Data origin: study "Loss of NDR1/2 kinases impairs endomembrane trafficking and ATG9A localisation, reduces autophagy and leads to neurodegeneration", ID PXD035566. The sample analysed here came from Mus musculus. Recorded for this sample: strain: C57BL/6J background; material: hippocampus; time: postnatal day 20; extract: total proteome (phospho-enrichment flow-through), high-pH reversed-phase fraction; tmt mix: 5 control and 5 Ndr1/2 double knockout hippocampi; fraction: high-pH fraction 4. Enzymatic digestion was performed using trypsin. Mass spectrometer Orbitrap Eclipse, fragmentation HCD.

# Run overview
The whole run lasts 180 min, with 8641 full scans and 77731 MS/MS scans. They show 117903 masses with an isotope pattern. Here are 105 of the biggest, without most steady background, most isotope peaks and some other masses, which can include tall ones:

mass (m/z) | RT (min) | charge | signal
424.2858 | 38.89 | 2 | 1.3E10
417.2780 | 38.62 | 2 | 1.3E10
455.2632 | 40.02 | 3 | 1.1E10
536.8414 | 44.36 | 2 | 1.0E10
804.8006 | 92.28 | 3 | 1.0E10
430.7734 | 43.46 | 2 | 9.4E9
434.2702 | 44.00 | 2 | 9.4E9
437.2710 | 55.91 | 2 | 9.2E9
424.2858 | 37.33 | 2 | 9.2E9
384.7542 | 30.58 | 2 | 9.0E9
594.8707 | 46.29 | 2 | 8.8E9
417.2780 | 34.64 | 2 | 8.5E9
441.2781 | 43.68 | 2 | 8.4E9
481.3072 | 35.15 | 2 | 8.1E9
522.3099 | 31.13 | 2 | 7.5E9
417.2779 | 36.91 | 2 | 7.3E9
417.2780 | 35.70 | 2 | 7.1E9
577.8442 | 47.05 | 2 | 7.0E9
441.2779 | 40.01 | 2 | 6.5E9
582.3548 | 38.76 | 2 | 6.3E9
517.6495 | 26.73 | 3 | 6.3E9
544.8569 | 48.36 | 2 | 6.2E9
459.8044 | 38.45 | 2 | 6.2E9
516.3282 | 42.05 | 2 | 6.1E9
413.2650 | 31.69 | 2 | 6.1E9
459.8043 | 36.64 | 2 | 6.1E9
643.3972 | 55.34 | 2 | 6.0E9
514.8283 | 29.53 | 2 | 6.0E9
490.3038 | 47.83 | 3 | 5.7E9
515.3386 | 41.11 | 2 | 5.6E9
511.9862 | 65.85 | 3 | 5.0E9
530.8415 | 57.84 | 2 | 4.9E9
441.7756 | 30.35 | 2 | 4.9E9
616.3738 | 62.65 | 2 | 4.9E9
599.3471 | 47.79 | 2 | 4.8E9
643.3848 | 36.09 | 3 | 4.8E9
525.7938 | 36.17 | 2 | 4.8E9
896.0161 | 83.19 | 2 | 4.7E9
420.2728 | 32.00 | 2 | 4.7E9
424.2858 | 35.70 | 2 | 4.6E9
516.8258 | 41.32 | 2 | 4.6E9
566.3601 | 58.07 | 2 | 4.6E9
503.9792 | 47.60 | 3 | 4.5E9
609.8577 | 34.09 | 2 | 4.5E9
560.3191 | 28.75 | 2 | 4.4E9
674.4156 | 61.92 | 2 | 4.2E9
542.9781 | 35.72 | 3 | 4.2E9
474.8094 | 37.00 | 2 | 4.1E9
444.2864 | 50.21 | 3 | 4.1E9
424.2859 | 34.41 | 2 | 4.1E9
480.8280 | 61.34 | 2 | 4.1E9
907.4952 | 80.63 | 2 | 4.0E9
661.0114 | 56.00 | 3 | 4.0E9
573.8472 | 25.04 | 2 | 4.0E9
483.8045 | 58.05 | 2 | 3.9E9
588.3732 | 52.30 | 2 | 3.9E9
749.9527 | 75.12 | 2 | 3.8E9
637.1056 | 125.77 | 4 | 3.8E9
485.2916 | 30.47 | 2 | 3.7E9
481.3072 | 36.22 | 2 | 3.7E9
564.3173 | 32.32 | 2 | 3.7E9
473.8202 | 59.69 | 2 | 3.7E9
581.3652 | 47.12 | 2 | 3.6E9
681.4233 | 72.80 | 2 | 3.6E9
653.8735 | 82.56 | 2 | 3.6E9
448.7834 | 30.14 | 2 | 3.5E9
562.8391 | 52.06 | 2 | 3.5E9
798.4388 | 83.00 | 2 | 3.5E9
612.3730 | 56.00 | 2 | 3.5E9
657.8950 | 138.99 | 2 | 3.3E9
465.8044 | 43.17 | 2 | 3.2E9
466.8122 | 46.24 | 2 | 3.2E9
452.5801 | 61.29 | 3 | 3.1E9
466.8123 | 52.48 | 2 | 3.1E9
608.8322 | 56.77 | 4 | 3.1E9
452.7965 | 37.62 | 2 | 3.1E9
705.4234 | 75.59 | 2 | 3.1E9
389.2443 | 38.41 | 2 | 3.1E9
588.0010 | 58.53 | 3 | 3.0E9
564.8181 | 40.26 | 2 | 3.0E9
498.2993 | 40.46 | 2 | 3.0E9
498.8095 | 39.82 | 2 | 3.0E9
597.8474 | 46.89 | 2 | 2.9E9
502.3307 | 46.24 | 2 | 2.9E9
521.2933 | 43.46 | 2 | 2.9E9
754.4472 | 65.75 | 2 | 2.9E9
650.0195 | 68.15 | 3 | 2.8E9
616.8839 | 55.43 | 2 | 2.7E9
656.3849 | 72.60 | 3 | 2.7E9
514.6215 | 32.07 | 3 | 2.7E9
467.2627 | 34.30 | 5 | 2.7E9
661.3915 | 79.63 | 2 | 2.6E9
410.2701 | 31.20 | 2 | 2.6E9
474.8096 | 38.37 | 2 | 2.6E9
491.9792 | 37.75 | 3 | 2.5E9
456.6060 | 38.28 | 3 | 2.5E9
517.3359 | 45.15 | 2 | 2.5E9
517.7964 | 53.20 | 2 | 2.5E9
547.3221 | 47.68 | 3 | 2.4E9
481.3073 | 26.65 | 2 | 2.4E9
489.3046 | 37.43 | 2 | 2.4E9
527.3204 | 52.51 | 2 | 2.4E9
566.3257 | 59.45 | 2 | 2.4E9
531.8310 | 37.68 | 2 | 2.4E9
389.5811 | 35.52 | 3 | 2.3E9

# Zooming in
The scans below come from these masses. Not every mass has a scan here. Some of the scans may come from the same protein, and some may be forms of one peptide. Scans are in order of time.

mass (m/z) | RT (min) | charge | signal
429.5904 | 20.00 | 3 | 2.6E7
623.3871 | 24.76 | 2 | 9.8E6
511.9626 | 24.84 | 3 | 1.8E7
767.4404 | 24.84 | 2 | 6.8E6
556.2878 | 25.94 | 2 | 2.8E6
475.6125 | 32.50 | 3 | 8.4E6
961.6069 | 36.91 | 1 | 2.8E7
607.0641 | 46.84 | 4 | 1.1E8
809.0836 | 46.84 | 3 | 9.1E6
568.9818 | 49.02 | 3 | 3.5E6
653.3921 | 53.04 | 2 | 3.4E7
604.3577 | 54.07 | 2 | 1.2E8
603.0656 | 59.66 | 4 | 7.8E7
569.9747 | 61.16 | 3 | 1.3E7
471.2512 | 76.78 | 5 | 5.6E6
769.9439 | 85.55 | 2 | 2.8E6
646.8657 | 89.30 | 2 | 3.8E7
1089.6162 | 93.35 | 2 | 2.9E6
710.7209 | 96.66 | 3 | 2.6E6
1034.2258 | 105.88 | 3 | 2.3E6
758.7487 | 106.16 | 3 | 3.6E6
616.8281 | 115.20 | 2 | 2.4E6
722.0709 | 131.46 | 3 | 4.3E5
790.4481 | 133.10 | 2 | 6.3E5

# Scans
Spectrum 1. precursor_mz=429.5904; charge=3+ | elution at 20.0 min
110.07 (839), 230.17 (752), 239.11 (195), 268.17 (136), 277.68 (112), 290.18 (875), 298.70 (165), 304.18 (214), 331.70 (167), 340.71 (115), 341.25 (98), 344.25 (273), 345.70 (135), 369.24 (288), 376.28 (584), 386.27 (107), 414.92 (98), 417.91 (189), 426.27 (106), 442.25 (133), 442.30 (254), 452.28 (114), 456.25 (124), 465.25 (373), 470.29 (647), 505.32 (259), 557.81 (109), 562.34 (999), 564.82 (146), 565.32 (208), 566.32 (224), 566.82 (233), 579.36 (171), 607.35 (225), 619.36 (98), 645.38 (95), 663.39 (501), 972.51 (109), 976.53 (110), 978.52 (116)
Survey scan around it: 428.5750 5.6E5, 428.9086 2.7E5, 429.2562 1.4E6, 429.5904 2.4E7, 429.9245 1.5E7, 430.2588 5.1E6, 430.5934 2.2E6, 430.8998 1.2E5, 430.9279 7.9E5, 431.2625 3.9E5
ID: [TMT6plex]-RTHTGEK[TMT6plex] [high]
Peak labels: y(1) (376.28), y(2) (505.32), y(3) (562.34), y(4) (663.39), b(1) (386.27), b(6)(2+) (456.25), y(4)-18 (645.38), y(6)-18(2+) (442.25), b(2)-17 (470.29), b(3)-17 (607.35), b(3)-17(2+) (304.18), TH internal (239.11), Imm-H (110.07), intact tag (230.17)

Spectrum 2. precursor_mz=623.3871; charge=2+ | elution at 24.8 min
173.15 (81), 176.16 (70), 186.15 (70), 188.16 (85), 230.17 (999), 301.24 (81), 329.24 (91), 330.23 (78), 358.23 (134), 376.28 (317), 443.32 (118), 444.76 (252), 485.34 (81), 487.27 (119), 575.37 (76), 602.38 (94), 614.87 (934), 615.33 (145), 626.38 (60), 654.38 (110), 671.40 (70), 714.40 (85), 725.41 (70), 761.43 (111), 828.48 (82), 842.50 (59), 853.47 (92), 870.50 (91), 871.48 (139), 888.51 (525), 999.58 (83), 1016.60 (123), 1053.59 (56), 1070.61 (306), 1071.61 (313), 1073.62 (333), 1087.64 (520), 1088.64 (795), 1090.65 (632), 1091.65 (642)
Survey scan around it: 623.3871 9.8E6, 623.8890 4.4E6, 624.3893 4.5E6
ID: [TMT6plex]-VRGEAQK[TMT6plex] [high]
Peak labels: y(1) (376.28), y(3) (575.37), y(5) (761.43), b(1) (329.24), b(2) (485.34), b(4) (671.40), b(6) (870.50), b(4)-17 (654.38), b(5)-17 (725.41), b(6)-17 (853.47), a(1) (301.24), a(6) (842.50), p-17(2+) (614.87), intact tag (230.17)

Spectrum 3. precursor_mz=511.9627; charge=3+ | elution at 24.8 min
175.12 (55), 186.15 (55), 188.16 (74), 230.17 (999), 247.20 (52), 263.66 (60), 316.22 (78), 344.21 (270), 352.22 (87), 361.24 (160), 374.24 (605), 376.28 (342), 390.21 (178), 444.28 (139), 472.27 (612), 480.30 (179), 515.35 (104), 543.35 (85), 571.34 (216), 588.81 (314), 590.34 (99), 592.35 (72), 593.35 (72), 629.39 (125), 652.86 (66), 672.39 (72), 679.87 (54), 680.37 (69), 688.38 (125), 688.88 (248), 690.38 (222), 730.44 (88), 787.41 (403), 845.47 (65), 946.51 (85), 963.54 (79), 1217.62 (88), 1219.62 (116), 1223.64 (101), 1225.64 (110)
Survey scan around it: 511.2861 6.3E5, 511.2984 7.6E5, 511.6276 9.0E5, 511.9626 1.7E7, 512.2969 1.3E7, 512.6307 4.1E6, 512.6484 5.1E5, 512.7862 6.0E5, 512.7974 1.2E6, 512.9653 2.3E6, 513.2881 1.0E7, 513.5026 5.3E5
ID: [TMT6plex]-NQVTDTNRK[TMT6plex] [high]
Peak labels: y(1) (376.28), y(4)(2+) (374.24), y(6) (963.54), b(1) (344.21), b(2) (472.27), b(3) (571.34), b(4) (672.39), b(5) (787.41), y(2)-17 (515.35), y(3)-17 (629.39), y(4)-17 (730.44), y(5)-17 (845.47), y(6)-17 (946.51), a(1) (316.22), a(2) (444.28), a(3) (543.35), intact tag (230.17)

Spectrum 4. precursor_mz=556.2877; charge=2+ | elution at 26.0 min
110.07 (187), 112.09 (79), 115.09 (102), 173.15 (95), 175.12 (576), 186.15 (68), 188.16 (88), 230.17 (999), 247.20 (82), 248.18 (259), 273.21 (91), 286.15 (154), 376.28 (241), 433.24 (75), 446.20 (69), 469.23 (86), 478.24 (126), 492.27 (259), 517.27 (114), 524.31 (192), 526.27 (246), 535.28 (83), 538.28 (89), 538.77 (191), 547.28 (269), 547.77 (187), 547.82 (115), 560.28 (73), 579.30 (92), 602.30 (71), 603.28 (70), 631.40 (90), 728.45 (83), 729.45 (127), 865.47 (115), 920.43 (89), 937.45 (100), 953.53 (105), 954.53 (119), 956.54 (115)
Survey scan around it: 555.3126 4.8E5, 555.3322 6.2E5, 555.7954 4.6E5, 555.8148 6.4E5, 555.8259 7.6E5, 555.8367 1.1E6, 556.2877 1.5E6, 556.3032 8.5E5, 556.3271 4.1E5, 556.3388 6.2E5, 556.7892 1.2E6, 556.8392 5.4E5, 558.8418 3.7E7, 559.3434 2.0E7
ID: [TMT6plex]-FDSSRDR [fairly high]
Peak labels: y(1) (175.12), b(2) (492.27), b(3) (579.30), b(6) (937.45), b(6)(2+) (469.23), y(5)-18 (602.30), y(5)-17 (603.28), b(6)-17 (920.43), p-18(2+) (547.28), p-17(2+) (547.77), DSSR internal (446.20), Imm-R-17 (112.09), intact tag (230.17)

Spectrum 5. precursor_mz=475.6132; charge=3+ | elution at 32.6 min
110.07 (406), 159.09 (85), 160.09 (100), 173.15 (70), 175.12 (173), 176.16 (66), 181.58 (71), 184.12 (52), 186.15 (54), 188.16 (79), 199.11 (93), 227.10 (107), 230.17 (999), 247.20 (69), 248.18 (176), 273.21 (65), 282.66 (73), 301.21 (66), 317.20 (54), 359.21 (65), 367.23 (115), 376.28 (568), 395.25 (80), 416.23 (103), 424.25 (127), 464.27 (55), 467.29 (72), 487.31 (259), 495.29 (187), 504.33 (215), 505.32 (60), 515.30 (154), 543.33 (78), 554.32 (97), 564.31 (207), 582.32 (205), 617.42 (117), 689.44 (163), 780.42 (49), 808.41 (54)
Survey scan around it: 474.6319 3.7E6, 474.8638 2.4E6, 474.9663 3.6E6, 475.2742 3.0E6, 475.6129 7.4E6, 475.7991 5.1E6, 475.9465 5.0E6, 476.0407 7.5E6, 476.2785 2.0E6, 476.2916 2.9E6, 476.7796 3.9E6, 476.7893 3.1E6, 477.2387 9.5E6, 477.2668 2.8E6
ID: [TMT6plex]-HGASPELQK[TMT6plex] [high]
Peak labels: y(1) (376.28), y(2) (504.33), y(3) (617.42), b(1) (367.23), b(1)(2+) (184.12), b(2) (424.25), b(3) (495.29), b(4) (582.32), b(6) (808.41), y(2)-17 (487.31), b(4)-18 (564.31), b(4)-18(2+) (282.66), a(3) (467.29), a(4) (554.32), a(6) (780.42), PE-28 internal (199.11), PE internal (227.10), Imm-H (110.07), intact tag (230.17)

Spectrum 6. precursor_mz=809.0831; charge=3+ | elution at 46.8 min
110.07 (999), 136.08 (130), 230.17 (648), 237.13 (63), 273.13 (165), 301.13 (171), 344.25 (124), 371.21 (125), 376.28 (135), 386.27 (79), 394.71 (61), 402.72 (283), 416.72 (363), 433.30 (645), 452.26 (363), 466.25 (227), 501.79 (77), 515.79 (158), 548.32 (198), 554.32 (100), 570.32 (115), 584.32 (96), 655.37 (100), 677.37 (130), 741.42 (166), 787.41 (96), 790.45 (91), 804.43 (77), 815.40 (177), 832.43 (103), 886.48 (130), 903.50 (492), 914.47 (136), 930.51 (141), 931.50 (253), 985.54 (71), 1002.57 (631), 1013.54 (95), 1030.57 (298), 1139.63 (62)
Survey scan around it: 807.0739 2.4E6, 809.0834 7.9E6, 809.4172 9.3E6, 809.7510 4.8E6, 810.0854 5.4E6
ID: [TMT6plex]-RGQTC[Carbamidomethyl]VVHYTGM[Oxidation]LEDGK[TMT6plex] [high]
Peak labels: y(1) (376.28), y(2) (433.30), y(3) (548.32), y(4) (677.37), y(5) (790.45), b(1) (386.27), b(5) (832.43), b(5)(2+) (416.72), b(6) (931.50), b(6)(2+) (466.25), b(7) (1030.57), b(7)(2+) (515.79), b(8)(2+) (584.32), y(7)-64 (930.51), b(3)-17 (554.32), b(4)-17 (655.37), b(5)-17 (815.40), b(6)-17 (914.47), b(7)-17 (1013.54), a(5) (804.43), a(6) (903.50), a(7) (1002.57), VH internal (237.13), HY-28 internal (273.13), HY internal (301.13), Imm-H (110.07), Imm-Y (136.08), intact tag (230.17)

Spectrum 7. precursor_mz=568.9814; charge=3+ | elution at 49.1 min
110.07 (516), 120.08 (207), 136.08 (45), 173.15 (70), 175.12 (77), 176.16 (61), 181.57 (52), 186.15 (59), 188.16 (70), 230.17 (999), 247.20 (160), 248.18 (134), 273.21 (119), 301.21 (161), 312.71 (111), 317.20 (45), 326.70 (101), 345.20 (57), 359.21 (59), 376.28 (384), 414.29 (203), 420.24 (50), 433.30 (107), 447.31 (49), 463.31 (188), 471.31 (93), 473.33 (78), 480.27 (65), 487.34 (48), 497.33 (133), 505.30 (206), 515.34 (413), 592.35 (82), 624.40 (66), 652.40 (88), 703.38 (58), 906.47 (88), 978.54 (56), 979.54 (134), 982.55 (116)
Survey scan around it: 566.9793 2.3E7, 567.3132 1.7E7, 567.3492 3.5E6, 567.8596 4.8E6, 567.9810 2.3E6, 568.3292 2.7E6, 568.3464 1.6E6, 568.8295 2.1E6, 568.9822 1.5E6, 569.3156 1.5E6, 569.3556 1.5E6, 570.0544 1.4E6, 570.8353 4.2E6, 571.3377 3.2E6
ID: [TMT6plex]-ALTHFGEQESK[TMT6plex] [high]
Peak labels: y(1) (376.28), y(2) (463.31), y(3) (592.35), y(6) (906.47), b(1) (301.21), b(2) (414.29), b(3) (515.34), b(4) (652.40), b(4)(2+) (326.70), y(4)-17 (703.38), b(3)-18 (497.33), a(1) (273.21), a(3) (487.34), a(4) (624.40), Imm-H (110.07), Imm-F (120.08), intact tag (230.17)

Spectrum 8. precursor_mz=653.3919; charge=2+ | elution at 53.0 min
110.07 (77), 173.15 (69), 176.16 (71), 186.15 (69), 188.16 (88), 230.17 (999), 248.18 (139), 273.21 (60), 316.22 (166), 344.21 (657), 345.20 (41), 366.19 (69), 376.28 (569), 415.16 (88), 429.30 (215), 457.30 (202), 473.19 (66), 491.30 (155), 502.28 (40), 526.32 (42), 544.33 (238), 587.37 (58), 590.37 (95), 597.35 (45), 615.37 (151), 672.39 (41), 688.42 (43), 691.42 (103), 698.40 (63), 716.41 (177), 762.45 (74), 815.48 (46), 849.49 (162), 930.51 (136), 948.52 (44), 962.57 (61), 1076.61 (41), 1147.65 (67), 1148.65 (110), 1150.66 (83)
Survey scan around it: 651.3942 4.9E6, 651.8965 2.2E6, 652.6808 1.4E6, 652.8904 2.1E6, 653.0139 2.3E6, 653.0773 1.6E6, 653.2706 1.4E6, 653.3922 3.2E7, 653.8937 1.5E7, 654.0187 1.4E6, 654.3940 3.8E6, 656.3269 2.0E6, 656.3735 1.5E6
ID: [TMT6plex]-NISATVDK[TMT6plex] [high]
Peak labels: y(1) (376.28), y(2) (491.30), y(3) (590.37), y(4) (691.42), y(5) (762.45), y(6) (849.49), y(7) (962.57), b(1) (344.21), b(2) (457.30), b(3) (544.33), b(4) (615.37), b(5) (716.41), b(6) (815.48), b(7) (930.51), b(3)-18 (526.32), b(4)-18 (597.35), b(5)-18 (698.40), a(1) (316.22), a(2) (429.30), a(4) (587.37), a(5) (688.42), intact tag (230.17)

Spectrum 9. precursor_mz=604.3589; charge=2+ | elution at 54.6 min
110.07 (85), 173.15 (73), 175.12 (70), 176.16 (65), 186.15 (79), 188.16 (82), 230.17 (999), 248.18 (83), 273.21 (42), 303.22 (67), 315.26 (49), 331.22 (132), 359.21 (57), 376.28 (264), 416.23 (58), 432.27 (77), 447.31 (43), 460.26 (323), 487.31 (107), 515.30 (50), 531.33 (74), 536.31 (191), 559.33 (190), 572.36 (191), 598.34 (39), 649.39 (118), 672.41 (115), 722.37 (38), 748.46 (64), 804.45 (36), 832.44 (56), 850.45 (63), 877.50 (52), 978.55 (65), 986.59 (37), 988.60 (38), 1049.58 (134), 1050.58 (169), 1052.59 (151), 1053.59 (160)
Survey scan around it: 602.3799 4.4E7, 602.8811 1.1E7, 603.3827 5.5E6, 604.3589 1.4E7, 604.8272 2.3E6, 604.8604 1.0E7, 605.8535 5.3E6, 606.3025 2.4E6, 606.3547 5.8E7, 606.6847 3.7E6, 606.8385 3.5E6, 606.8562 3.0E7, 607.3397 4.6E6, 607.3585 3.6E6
ID: [TMT6plex]-ETAMIGK[TMT6plex] [low] or [TMT6plex]-EGVM[Oxidation]VAK[TMT6plex] [very low]
Another sequence also explains some of the peaks.
Peak labels for the leading candidate: y(1) (376.28), y(5) (748.46), b(1) (359.21), b(2) (460.26), b(6) (832.44), a(1) (331.22), a(2) (432.27), a(6) (804.45), intact tag (230.17)

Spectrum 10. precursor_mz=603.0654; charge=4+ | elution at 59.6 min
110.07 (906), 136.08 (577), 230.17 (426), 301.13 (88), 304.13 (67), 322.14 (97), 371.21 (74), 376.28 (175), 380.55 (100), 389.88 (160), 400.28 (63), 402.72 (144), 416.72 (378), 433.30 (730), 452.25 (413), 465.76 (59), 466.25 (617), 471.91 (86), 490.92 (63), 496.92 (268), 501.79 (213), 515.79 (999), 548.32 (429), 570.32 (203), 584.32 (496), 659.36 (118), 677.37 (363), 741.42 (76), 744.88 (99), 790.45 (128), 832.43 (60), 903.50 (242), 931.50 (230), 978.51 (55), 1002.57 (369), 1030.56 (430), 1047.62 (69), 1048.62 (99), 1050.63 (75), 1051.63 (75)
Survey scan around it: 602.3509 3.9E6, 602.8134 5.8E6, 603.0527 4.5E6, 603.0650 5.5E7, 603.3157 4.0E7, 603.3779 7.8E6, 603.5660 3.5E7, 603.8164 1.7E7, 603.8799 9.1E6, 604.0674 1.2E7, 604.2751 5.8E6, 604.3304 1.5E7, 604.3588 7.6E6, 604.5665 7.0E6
Relative to scan 6, the neutral mass is about 15.99 Da lighter. Recurring here: scan 6's b(7), b(7)(2+), b(8)(2+), y(1), y(2), y(3), y(4) and y(5).
ID: [TMT6plex]-RGQTC[Carbamidomethyl]VVHYTGMLEDGK[TMT6plex] [high]
Peak labels: y(1) (376.28), y(2) (433.30), y(3) (548.32), y(4) (677.37), y(5) (790.45), y(7) (978.51), b(5) (832.43), b(5)(2+) (416.72), b(6) (931.50), b(6)(2+) (466.25), b(7) (1030.56), b(7)(2+) (515.79), b(8)(2+) (584.32), b(8)(3+) (389.88), b(11)(2+) (744.88), b(11)(3+) (496.92), y(4)-18 (659.36), a(6) (903.50), a(7) (1002.57), HY internal (301.13), YTG-18 internal (304.13), YTG internal (322.14), Imm-H (110.07), Imm-Y (136.08), intact tag (230.17)

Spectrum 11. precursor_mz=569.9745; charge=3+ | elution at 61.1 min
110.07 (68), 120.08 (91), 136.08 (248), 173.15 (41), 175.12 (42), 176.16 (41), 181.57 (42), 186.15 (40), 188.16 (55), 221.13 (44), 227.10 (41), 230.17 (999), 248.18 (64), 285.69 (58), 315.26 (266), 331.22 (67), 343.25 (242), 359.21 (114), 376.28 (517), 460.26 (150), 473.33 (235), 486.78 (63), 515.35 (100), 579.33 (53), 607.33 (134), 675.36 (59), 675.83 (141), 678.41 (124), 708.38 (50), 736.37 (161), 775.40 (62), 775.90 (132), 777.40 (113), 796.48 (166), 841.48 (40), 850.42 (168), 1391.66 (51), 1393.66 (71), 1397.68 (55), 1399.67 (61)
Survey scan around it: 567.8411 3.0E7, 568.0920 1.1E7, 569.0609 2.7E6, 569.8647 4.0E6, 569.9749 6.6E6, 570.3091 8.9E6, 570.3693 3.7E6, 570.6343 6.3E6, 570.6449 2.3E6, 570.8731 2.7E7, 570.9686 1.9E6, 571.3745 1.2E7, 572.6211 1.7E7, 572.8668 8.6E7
ID: [TMT6plex]-ETFENYYRK[TMT6plex] [high]
Peak labels: y(1) (376.28), y(5)(2+) (486.78), y(8)(2+) (675.36), b(1) (359.21), b(2) (460.26), b(3) (607.33), b(4) (736.37), b(5) (850.42), y(2)-17 (515.35), y(3)-17 (678.41), y(4)-17 (841.48), a(1) (331.22), a(3) (579.33), a(4) (708.38), Imm-F (120.08), Imm-Y (136.08), intact tag (230.17)

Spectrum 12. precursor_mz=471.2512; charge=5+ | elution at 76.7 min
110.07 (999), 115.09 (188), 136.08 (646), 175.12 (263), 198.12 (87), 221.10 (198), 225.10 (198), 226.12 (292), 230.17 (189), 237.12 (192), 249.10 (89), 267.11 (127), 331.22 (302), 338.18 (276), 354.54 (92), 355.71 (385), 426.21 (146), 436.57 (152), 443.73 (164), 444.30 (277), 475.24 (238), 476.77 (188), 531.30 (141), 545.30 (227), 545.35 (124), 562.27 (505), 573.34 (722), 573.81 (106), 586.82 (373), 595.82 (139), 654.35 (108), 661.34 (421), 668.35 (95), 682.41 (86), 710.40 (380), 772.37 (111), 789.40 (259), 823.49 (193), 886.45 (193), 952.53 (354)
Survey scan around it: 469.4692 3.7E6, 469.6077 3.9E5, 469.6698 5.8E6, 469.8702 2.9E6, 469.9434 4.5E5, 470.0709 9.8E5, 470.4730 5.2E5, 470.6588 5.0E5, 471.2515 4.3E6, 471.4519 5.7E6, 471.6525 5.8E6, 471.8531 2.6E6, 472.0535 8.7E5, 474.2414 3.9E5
ID: [TMT6plex]-TLEHLEHTYLPQVSHYR [high]
Peak labels: y(1) (175.12), y(2) (338.18), y(3) (475.24), y(4) (562.27), y(5) (661.34), y(6) (789.40), y(7) (886.45), y(7)(2+) (443.73), b(1) (331.22), b(2) (444.30), b(3) (573.34), b(4) (710.40), b(4)(2+) (355.71), b(5) (823.49), b(6) (952.53), b(6)(2+) (476.77), b(7)(2+) (545.30), b(8)(2+) (595.82), y(6)-17 (772.37), b(8)-18(2+) (586.82), b(9)-18(2+) (668.35), a(3) (545.35), a(4) (682.41), PQ-28 internal (198.12), SH internal (225.10), PQ internal (226.12), EH-18 internal (249.10), EH internal (267.11), Imm-H (110.07), Imm-Y (136.08), intact tag (230.17)

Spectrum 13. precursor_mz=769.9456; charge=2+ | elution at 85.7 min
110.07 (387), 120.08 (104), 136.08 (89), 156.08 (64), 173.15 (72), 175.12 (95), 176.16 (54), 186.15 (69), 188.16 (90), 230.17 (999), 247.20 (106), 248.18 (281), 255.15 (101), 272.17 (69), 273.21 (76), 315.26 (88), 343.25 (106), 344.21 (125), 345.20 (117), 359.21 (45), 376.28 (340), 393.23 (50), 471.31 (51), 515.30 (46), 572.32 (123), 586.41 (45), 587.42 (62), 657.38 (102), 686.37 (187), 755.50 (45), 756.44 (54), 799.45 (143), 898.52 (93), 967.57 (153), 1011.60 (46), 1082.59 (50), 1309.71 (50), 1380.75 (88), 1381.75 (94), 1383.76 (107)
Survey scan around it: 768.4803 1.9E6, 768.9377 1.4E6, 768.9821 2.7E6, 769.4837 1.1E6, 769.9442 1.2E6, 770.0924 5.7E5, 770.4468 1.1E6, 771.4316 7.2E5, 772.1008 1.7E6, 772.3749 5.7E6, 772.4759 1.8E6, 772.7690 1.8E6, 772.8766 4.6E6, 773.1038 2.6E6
ID: [TMT6plex]-NLDNIVLQQPR [high]
Peak labels: y(1) (175.12), y(2) (272.17), y(8) (967.57), y(9) (1082.59), b(1) (344.21), b(3) (572.32), b(4) (686.37), b(5) (799.45), b(6) (898.52), b(7) (1011.60), y(2)-17 (255.15), intact tag (230.17)

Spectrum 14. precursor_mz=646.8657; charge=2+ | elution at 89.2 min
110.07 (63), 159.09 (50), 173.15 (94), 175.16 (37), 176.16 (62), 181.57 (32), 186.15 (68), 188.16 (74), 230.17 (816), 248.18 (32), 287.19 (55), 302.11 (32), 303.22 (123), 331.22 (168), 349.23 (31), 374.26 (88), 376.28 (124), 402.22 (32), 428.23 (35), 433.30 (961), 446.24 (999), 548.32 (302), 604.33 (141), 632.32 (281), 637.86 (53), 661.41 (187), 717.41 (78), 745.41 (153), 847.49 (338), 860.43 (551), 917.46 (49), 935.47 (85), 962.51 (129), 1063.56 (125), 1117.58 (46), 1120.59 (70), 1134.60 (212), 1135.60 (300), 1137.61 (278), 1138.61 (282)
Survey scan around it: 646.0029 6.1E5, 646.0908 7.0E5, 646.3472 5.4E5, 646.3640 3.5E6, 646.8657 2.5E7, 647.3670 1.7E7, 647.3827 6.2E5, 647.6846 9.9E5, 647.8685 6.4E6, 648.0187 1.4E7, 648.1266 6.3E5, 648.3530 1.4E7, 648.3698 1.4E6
ID: [TMT6plex]-TDWLDGK[TMT6plex] [high]
Peak labels: y(1) (376.28), y(2) (433.30), y(3) (548.32), y(4) (661.41), y(5) (847.49), y(6) (962.51), b(1) (331.22), b(2) (446.24), b(3) (632.32), b(4) (745.41), b(5) (860.43), b(6) (917.46), b(2)-18 (428.23), a(1) (303.22), a(3) (604.33), a(4) (717.41), p-18(2+) (637.86), DW internal (302.11), Imm-W (159.09), intact tag (230.17)

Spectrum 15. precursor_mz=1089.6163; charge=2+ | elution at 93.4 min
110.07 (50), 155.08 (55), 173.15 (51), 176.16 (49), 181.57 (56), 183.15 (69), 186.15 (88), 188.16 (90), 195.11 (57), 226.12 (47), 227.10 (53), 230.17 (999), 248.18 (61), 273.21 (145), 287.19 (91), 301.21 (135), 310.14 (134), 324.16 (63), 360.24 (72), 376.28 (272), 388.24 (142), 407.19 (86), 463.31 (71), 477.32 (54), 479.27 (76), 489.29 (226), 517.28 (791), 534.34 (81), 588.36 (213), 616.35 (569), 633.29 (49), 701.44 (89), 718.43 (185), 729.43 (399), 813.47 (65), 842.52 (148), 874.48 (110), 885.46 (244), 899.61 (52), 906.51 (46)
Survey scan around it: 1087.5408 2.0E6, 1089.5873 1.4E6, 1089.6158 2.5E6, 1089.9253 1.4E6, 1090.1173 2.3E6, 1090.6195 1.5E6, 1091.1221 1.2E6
ID: [TMT6plex]-GTEVIIITTDTSPSGTK[TMT6plex] [high]
Peak labels: y(1) (376.28), y(2) (477.32), y(3) (534.34), y(5) (718.43), y(7) (906.51), b(1) (287.19), b(2) (388.24), b(3) (517.28), b(4) (616.35), b(5) (729.43), b(6) (842.52), a(2) (360.24), a(3) (489.29), a(4) (588.36), a(5) (701.44), intact tag (230.17)

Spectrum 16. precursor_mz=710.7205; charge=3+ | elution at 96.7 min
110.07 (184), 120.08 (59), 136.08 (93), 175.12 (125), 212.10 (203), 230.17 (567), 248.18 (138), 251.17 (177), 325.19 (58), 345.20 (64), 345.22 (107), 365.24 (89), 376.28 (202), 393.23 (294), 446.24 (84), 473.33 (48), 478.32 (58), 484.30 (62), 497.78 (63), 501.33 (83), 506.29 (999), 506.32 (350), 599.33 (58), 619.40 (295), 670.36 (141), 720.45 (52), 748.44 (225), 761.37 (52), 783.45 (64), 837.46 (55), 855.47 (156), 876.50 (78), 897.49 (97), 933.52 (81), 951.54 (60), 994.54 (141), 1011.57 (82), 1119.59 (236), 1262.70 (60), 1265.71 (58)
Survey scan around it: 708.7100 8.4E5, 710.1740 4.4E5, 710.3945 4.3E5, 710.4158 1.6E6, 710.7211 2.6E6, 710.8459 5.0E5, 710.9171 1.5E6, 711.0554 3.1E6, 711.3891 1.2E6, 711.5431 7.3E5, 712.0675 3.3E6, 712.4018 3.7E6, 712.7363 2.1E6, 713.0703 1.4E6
ID: [TMT6plex]-YLLEQGADPNIADRLGR [high]
Peak labels: y(1) (175.12), y(3) (345.22), y(4) (501.33), y(4)(2+) (251.17), y(9) (1011.57), y(9)(2+) (506.29), y(11)(2+) (599.33), b(1) (393.23), b(2) (506.32), b(3) (619.40), b(4) (748.44), b(5) (876.50), b(6) (933.52), b(8) (1119.59), y(4)-17 (484.30), y(6)-17 (670.36), y(7)-17 (783.45), y(8)-17 (897.49), y(9)-17 (994.54), y(9)-17(2+) (497.78), a(1) (365.24), a(2) (478.32), a(4) (720.45), PN internal (212.10), PNI internal (325.19), Imm-Y (136.08), intact tag (230.17)

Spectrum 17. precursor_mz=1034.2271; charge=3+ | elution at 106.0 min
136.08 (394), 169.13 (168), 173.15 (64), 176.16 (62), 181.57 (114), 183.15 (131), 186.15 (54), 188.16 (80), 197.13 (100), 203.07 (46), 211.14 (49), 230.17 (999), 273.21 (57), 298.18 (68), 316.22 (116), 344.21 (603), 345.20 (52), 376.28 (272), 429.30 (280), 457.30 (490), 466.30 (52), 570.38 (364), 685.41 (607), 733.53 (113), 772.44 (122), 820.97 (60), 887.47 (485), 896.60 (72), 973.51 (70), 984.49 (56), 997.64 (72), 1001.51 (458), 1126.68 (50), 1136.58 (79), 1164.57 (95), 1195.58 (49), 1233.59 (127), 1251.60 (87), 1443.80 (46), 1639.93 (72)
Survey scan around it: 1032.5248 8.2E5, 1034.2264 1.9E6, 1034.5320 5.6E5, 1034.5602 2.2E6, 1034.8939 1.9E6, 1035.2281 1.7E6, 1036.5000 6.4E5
ID: [TMT6plex]-NILDSDNYSPIPVTSEETYK[TMT6plex]K[TMT6plex] [high]
Peak labels: y(1) (376.28), y(2) (733.53), y(3) (896.60), y(4) (997.64), y(5) (1126.68), y(8) (1443.80), y(10) (1639.93), b(1) (344.21), b(2) (457.30), b(3) (570.38), b(4) (685.41), b(5) (772.44), b(6) (887.47), b(7) (1001.51), b(8) (1164.57), b(9) (1251.60), b(7)-17 (984.49), b(9)-18 (1233.59), a(1) (316.22), a(2) (429.30), a(7) (973.51), a(8) (1136.58), PV-28 internal (169.13), PI-28 internal (183.15), PV internal (197.13), DS internal (203.07), PI internal (211.14), SPI internal (298.18), Imm-Y (136.08), intact tag (230.17)

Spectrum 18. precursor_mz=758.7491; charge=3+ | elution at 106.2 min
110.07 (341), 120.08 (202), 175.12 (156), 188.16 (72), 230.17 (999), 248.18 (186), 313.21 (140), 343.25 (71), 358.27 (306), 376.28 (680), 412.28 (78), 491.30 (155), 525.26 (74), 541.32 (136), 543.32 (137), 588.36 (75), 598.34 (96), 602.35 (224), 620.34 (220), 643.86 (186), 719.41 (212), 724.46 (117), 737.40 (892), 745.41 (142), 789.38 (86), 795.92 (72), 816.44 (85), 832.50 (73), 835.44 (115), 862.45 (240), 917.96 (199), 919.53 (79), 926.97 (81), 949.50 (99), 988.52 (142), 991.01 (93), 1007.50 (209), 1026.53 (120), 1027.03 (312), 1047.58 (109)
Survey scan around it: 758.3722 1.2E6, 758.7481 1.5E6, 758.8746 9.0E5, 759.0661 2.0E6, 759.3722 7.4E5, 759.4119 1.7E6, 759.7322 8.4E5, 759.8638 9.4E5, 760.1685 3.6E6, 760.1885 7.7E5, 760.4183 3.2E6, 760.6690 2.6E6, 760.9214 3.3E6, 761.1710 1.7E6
ID: [TMT6plex]-ILREIESTDTAC[Carbamidomethyl]IGPTLR [fairly high]
Peak labels: y(1) (175.12), y(5) (543.32), y(7) (816.44), y(9) (988.52), b(1) (343.25), b(9)(2+) (643.86), b(4)-17 (724.46), intact tag (230.17)
Probable second peptide in the scan: [TMT6plex]-M[Oxidation]VEGFFDRGASIVEDK[TMT6plex] (3+, m/z 758.73): y(1) (376.28), y(2) (491.30), y(3) (620.34), y(4) (719.41), y(5) (832.50), y(6) (919.53), y(8) (1047.58)

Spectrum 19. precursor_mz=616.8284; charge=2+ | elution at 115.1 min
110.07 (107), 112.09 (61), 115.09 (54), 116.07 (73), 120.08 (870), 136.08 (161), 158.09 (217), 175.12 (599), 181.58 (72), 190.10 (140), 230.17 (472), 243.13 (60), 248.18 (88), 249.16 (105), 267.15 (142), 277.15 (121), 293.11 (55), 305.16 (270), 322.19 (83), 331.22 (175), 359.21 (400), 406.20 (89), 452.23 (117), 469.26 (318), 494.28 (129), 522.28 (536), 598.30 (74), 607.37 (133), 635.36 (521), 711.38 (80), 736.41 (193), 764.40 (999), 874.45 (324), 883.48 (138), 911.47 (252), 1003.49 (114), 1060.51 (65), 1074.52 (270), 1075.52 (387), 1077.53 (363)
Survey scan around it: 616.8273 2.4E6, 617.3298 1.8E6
ID: [TMT6plex]-EYLEFFR [high]
Peak labels: y(1) (175.12), y(2) (322.19), y(3) (469.26), y(4) (598.30), y(5) (711.38), y(6) (874.45), b(1) (359.21), b(2) (522.28), b(3) (635.36), b(4) (764.40), b(5) (911.47), y(1)-17 (158.09), y(2)-17 (305.16), y(3)-17 (452.23), a(1) (331.22), a(2) (494.28), a(3) (607.37), a(4) (736.41), a(5) (883.48), LE internal (243.13), YL-28 internal (249.16), YL internal (277.15), YLE internal (406.20), Imm-R-17 (112.09), Imm-F (120.08), Imm-Y (136.08), intact tag (230.17)

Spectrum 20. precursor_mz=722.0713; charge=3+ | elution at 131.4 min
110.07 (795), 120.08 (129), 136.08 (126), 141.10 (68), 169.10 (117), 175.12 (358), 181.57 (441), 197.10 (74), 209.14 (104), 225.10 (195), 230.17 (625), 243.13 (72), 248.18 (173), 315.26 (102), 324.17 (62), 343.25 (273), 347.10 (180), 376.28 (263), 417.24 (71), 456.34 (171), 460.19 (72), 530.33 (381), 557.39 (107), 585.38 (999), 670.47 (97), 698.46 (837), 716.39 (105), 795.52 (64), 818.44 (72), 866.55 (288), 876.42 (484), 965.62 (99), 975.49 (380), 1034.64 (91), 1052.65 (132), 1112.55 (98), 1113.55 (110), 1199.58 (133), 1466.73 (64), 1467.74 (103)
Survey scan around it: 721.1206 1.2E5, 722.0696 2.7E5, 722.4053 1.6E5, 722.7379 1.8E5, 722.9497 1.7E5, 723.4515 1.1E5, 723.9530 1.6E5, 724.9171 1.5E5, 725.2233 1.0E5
ID: [TMT6plex]-LLEIPAVSHVC[Carbamidomethyl]ADLLER [high]
Peak labels: y(1) (175.12), y(3) (417.24), y(4) (530.33), y(6) (716.39), y(7) (876.42), y(8) (975.49), y(9) (1112.55), y(10) (1199.58), y(13) (1466.73), b(1) (343.25), b(2) (456.34), b(3) (585.38), b(4) (698.46), b(5) (795.52), b(6) (866.55), b(7) (965.62), b(8) (1052.65), b(8)-18 (1034.64), a(1) (315.26), a(3) (557.39), a(4) (670.47), PA-28 internal (141.10), PA internal (169.10), SH-28 internal (197.10), SH internal (225.10), LE internal (243.13), VSH internal (324.17), C[Carbamidomethyl]AD internal (347.10), C[Carbamidomethyl]ADL internal (460.19), Imm-H (110.07), intact tag (230.17), y(9) M+1 (1113.55), y(13) M+1 (1467.74)

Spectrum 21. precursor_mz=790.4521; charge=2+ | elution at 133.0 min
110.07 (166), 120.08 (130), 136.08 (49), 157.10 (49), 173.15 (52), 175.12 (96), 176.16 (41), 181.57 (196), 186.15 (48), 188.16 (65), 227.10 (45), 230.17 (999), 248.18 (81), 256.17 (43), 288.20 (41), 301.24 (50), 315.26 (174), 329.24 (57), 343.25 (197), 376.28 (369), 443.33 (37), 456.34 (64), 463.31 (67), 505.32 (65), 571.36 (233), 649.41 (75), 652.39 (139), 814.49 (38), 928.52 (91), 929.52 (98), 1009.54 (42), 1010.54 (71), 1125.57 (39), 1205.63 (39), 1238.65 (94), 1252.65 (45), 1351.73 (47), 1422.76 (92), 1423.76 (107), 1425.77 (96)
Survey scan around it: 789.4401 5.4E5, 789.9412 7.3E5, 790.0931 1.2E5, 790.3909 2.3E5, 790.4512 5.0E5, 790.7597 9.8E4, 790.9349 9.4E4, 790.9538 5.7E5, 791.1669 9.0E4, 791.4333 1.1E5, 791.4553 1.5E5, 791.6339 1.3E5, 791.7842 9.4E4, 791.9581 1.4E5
ID: [TMT6plex]-ILDLEDFEK[TMT6plex] [high]
Peak labels: y(1) (376.28), y(2) (505.32), y(3) (652.39), y(6) (1009.54), b(1) (343.25), b(2) (456.34), b(3) (571.36), b(6) (928.52), a(1) (315.26), Imm-F (120.08), intact tag (230.17), b(6) M+1 (929.52)

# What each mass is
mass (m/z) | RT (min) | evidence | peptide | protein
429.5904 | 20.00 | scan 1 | [TMT6plex]-RTHTGEK[TMT6plex] | Zbtb7a (or a close relative)
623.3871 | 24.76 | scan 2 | [TMT6plex]-VRGEAQK[TMT6plex] | Exoc6b
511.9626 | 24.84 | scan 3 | [TMT6plex]-NQVTDTNRK[TMT6plex] | Exoc6b
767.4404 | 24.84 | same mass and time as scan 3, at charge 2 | [TMT6plex]-NQVTDTNRK[TMT6plex] | Exoc6b
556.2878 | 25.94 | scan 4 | [TMT6plex]-FDSSRDR | Fkbp1a (or a close relative)
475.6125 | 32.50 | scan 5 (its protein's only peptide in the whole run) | [TMT6plex]-HGASPELQK[TMT6plex] | Pex11b (rests on one peptide)
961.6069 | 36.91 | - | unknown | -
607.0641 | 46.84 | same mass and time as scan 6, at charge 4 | [TMT6plex]-RGQTC[Carbamidomethyl]VVHYTGM[Oxidation]LEDGK[TMT6plex] | Fkbp1a
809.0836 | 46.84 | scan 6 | [TMT6plex]-RGQTC[Carbamidomethyl]VVHYTGM[Oxidation]LEDGK[TMT6plex] | Fkbp1a
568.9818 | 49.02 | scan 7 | [TMT6plex]-ALTHFGEQESK[TMT6plex] | Daam2
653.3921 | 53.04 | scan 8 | [TMT6plex]-NISATVDK[TMT6plex] | Exoc6b
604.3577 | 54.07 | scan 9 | [TMT6plex]-ETAMIGK[TMT6plex] (only a guess) | Strn, if the peptide is right
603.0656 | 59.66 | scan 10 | [TMT6plex]-RGQTC[Carbamidomethyl]VVHYTGMLEDGK[TMT6plex] | Fkbp1a
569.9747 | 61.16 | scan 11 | [TMT6plex]-ETFENYYRK[TMT6plex] | Exoc6b (or a close relative)
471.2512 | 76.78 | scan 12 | [TMT6plex]-TLEHLEHTYLPQVSHYR | Exoc6b
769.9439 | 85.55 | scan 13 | [TMT6plex]-NLDNIVLQQPR | Exoc6b
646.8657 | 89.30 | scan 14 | [TMT6plex]-TDWLDGK[TMT6plex] | Ppif (or a close relative)
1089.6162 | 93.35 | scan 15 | [TMT6plex]-GTEVIIITTDTSPSGTK[TMT6plex] | Ankrd34a
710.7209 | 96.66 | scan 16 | [TMT6plex]-YLLEQGADPNIADRLGR | Ankrd34a
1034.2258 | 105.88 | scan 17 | [TMT6plex]-NILDSDNYSPIPVTSEETYK[TMT6plex]K[TMT6plex] | Exoc6b
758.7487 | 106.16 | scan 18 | [TMT6plex]-ILREIESTDTAC[Carbamidomethyl]IGPTLR | Exoc6b
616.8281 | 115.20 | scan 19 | [TMT6plex]-EYLEFFR | Zbtb7a
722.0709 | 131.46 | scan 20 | [TMT6plex]-LLEIPAVSHVC[Carbamidomethyl]ADLLER | Zbtb7a
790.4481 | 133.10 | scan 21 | [TMT6plex]-ILDLEDFEK[TMT6plex] | Daam2

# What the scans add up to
- Scans 1, 19 and 20: 3 peptides of Zinc finger and BTB domain-containing protein 7A (Zbtb7a, O88939). These scans cover residues 113-129, 159-165 and 396-402 of its 569 residues. 1 of the peptides could also come from a close relative.
- Scans 2, 3, 8, 11, 12, 13, 17 and 18: 8 peptides of Exocyst complex component 6B (Exoc6b, A6H5Z3). These scans cover residues 20-37, 84-90, 93-101, 125-132, 161-177, 228-238, 308-316 and 446-466 of its 810 residues. 1 of the peptides could also come from a close relative.
- Scans 4, 6 and 10: 2 peptides of Peptidyl-prolyl cis-trans isomerase FKBP1A (Fkbp1a, P26883). These scans cover residues 19-35 and 37-43 of its 108 residues. 1 of the peptides could also come from a close relative.
- Scans 7 and 21: 2 peptides of Disheveled-associated activator of morphogenesis 2 (Daam2, Q80U19). These scans cover residues 634-642 and 989-999 of its 1115 residues.
- Scans 15 and 16: 2 peptides of Ankyrin repeat domain 34A (Ankrd34a, B2RW11). These scans cover residues 62-78 and 138-154 of its 495 residues.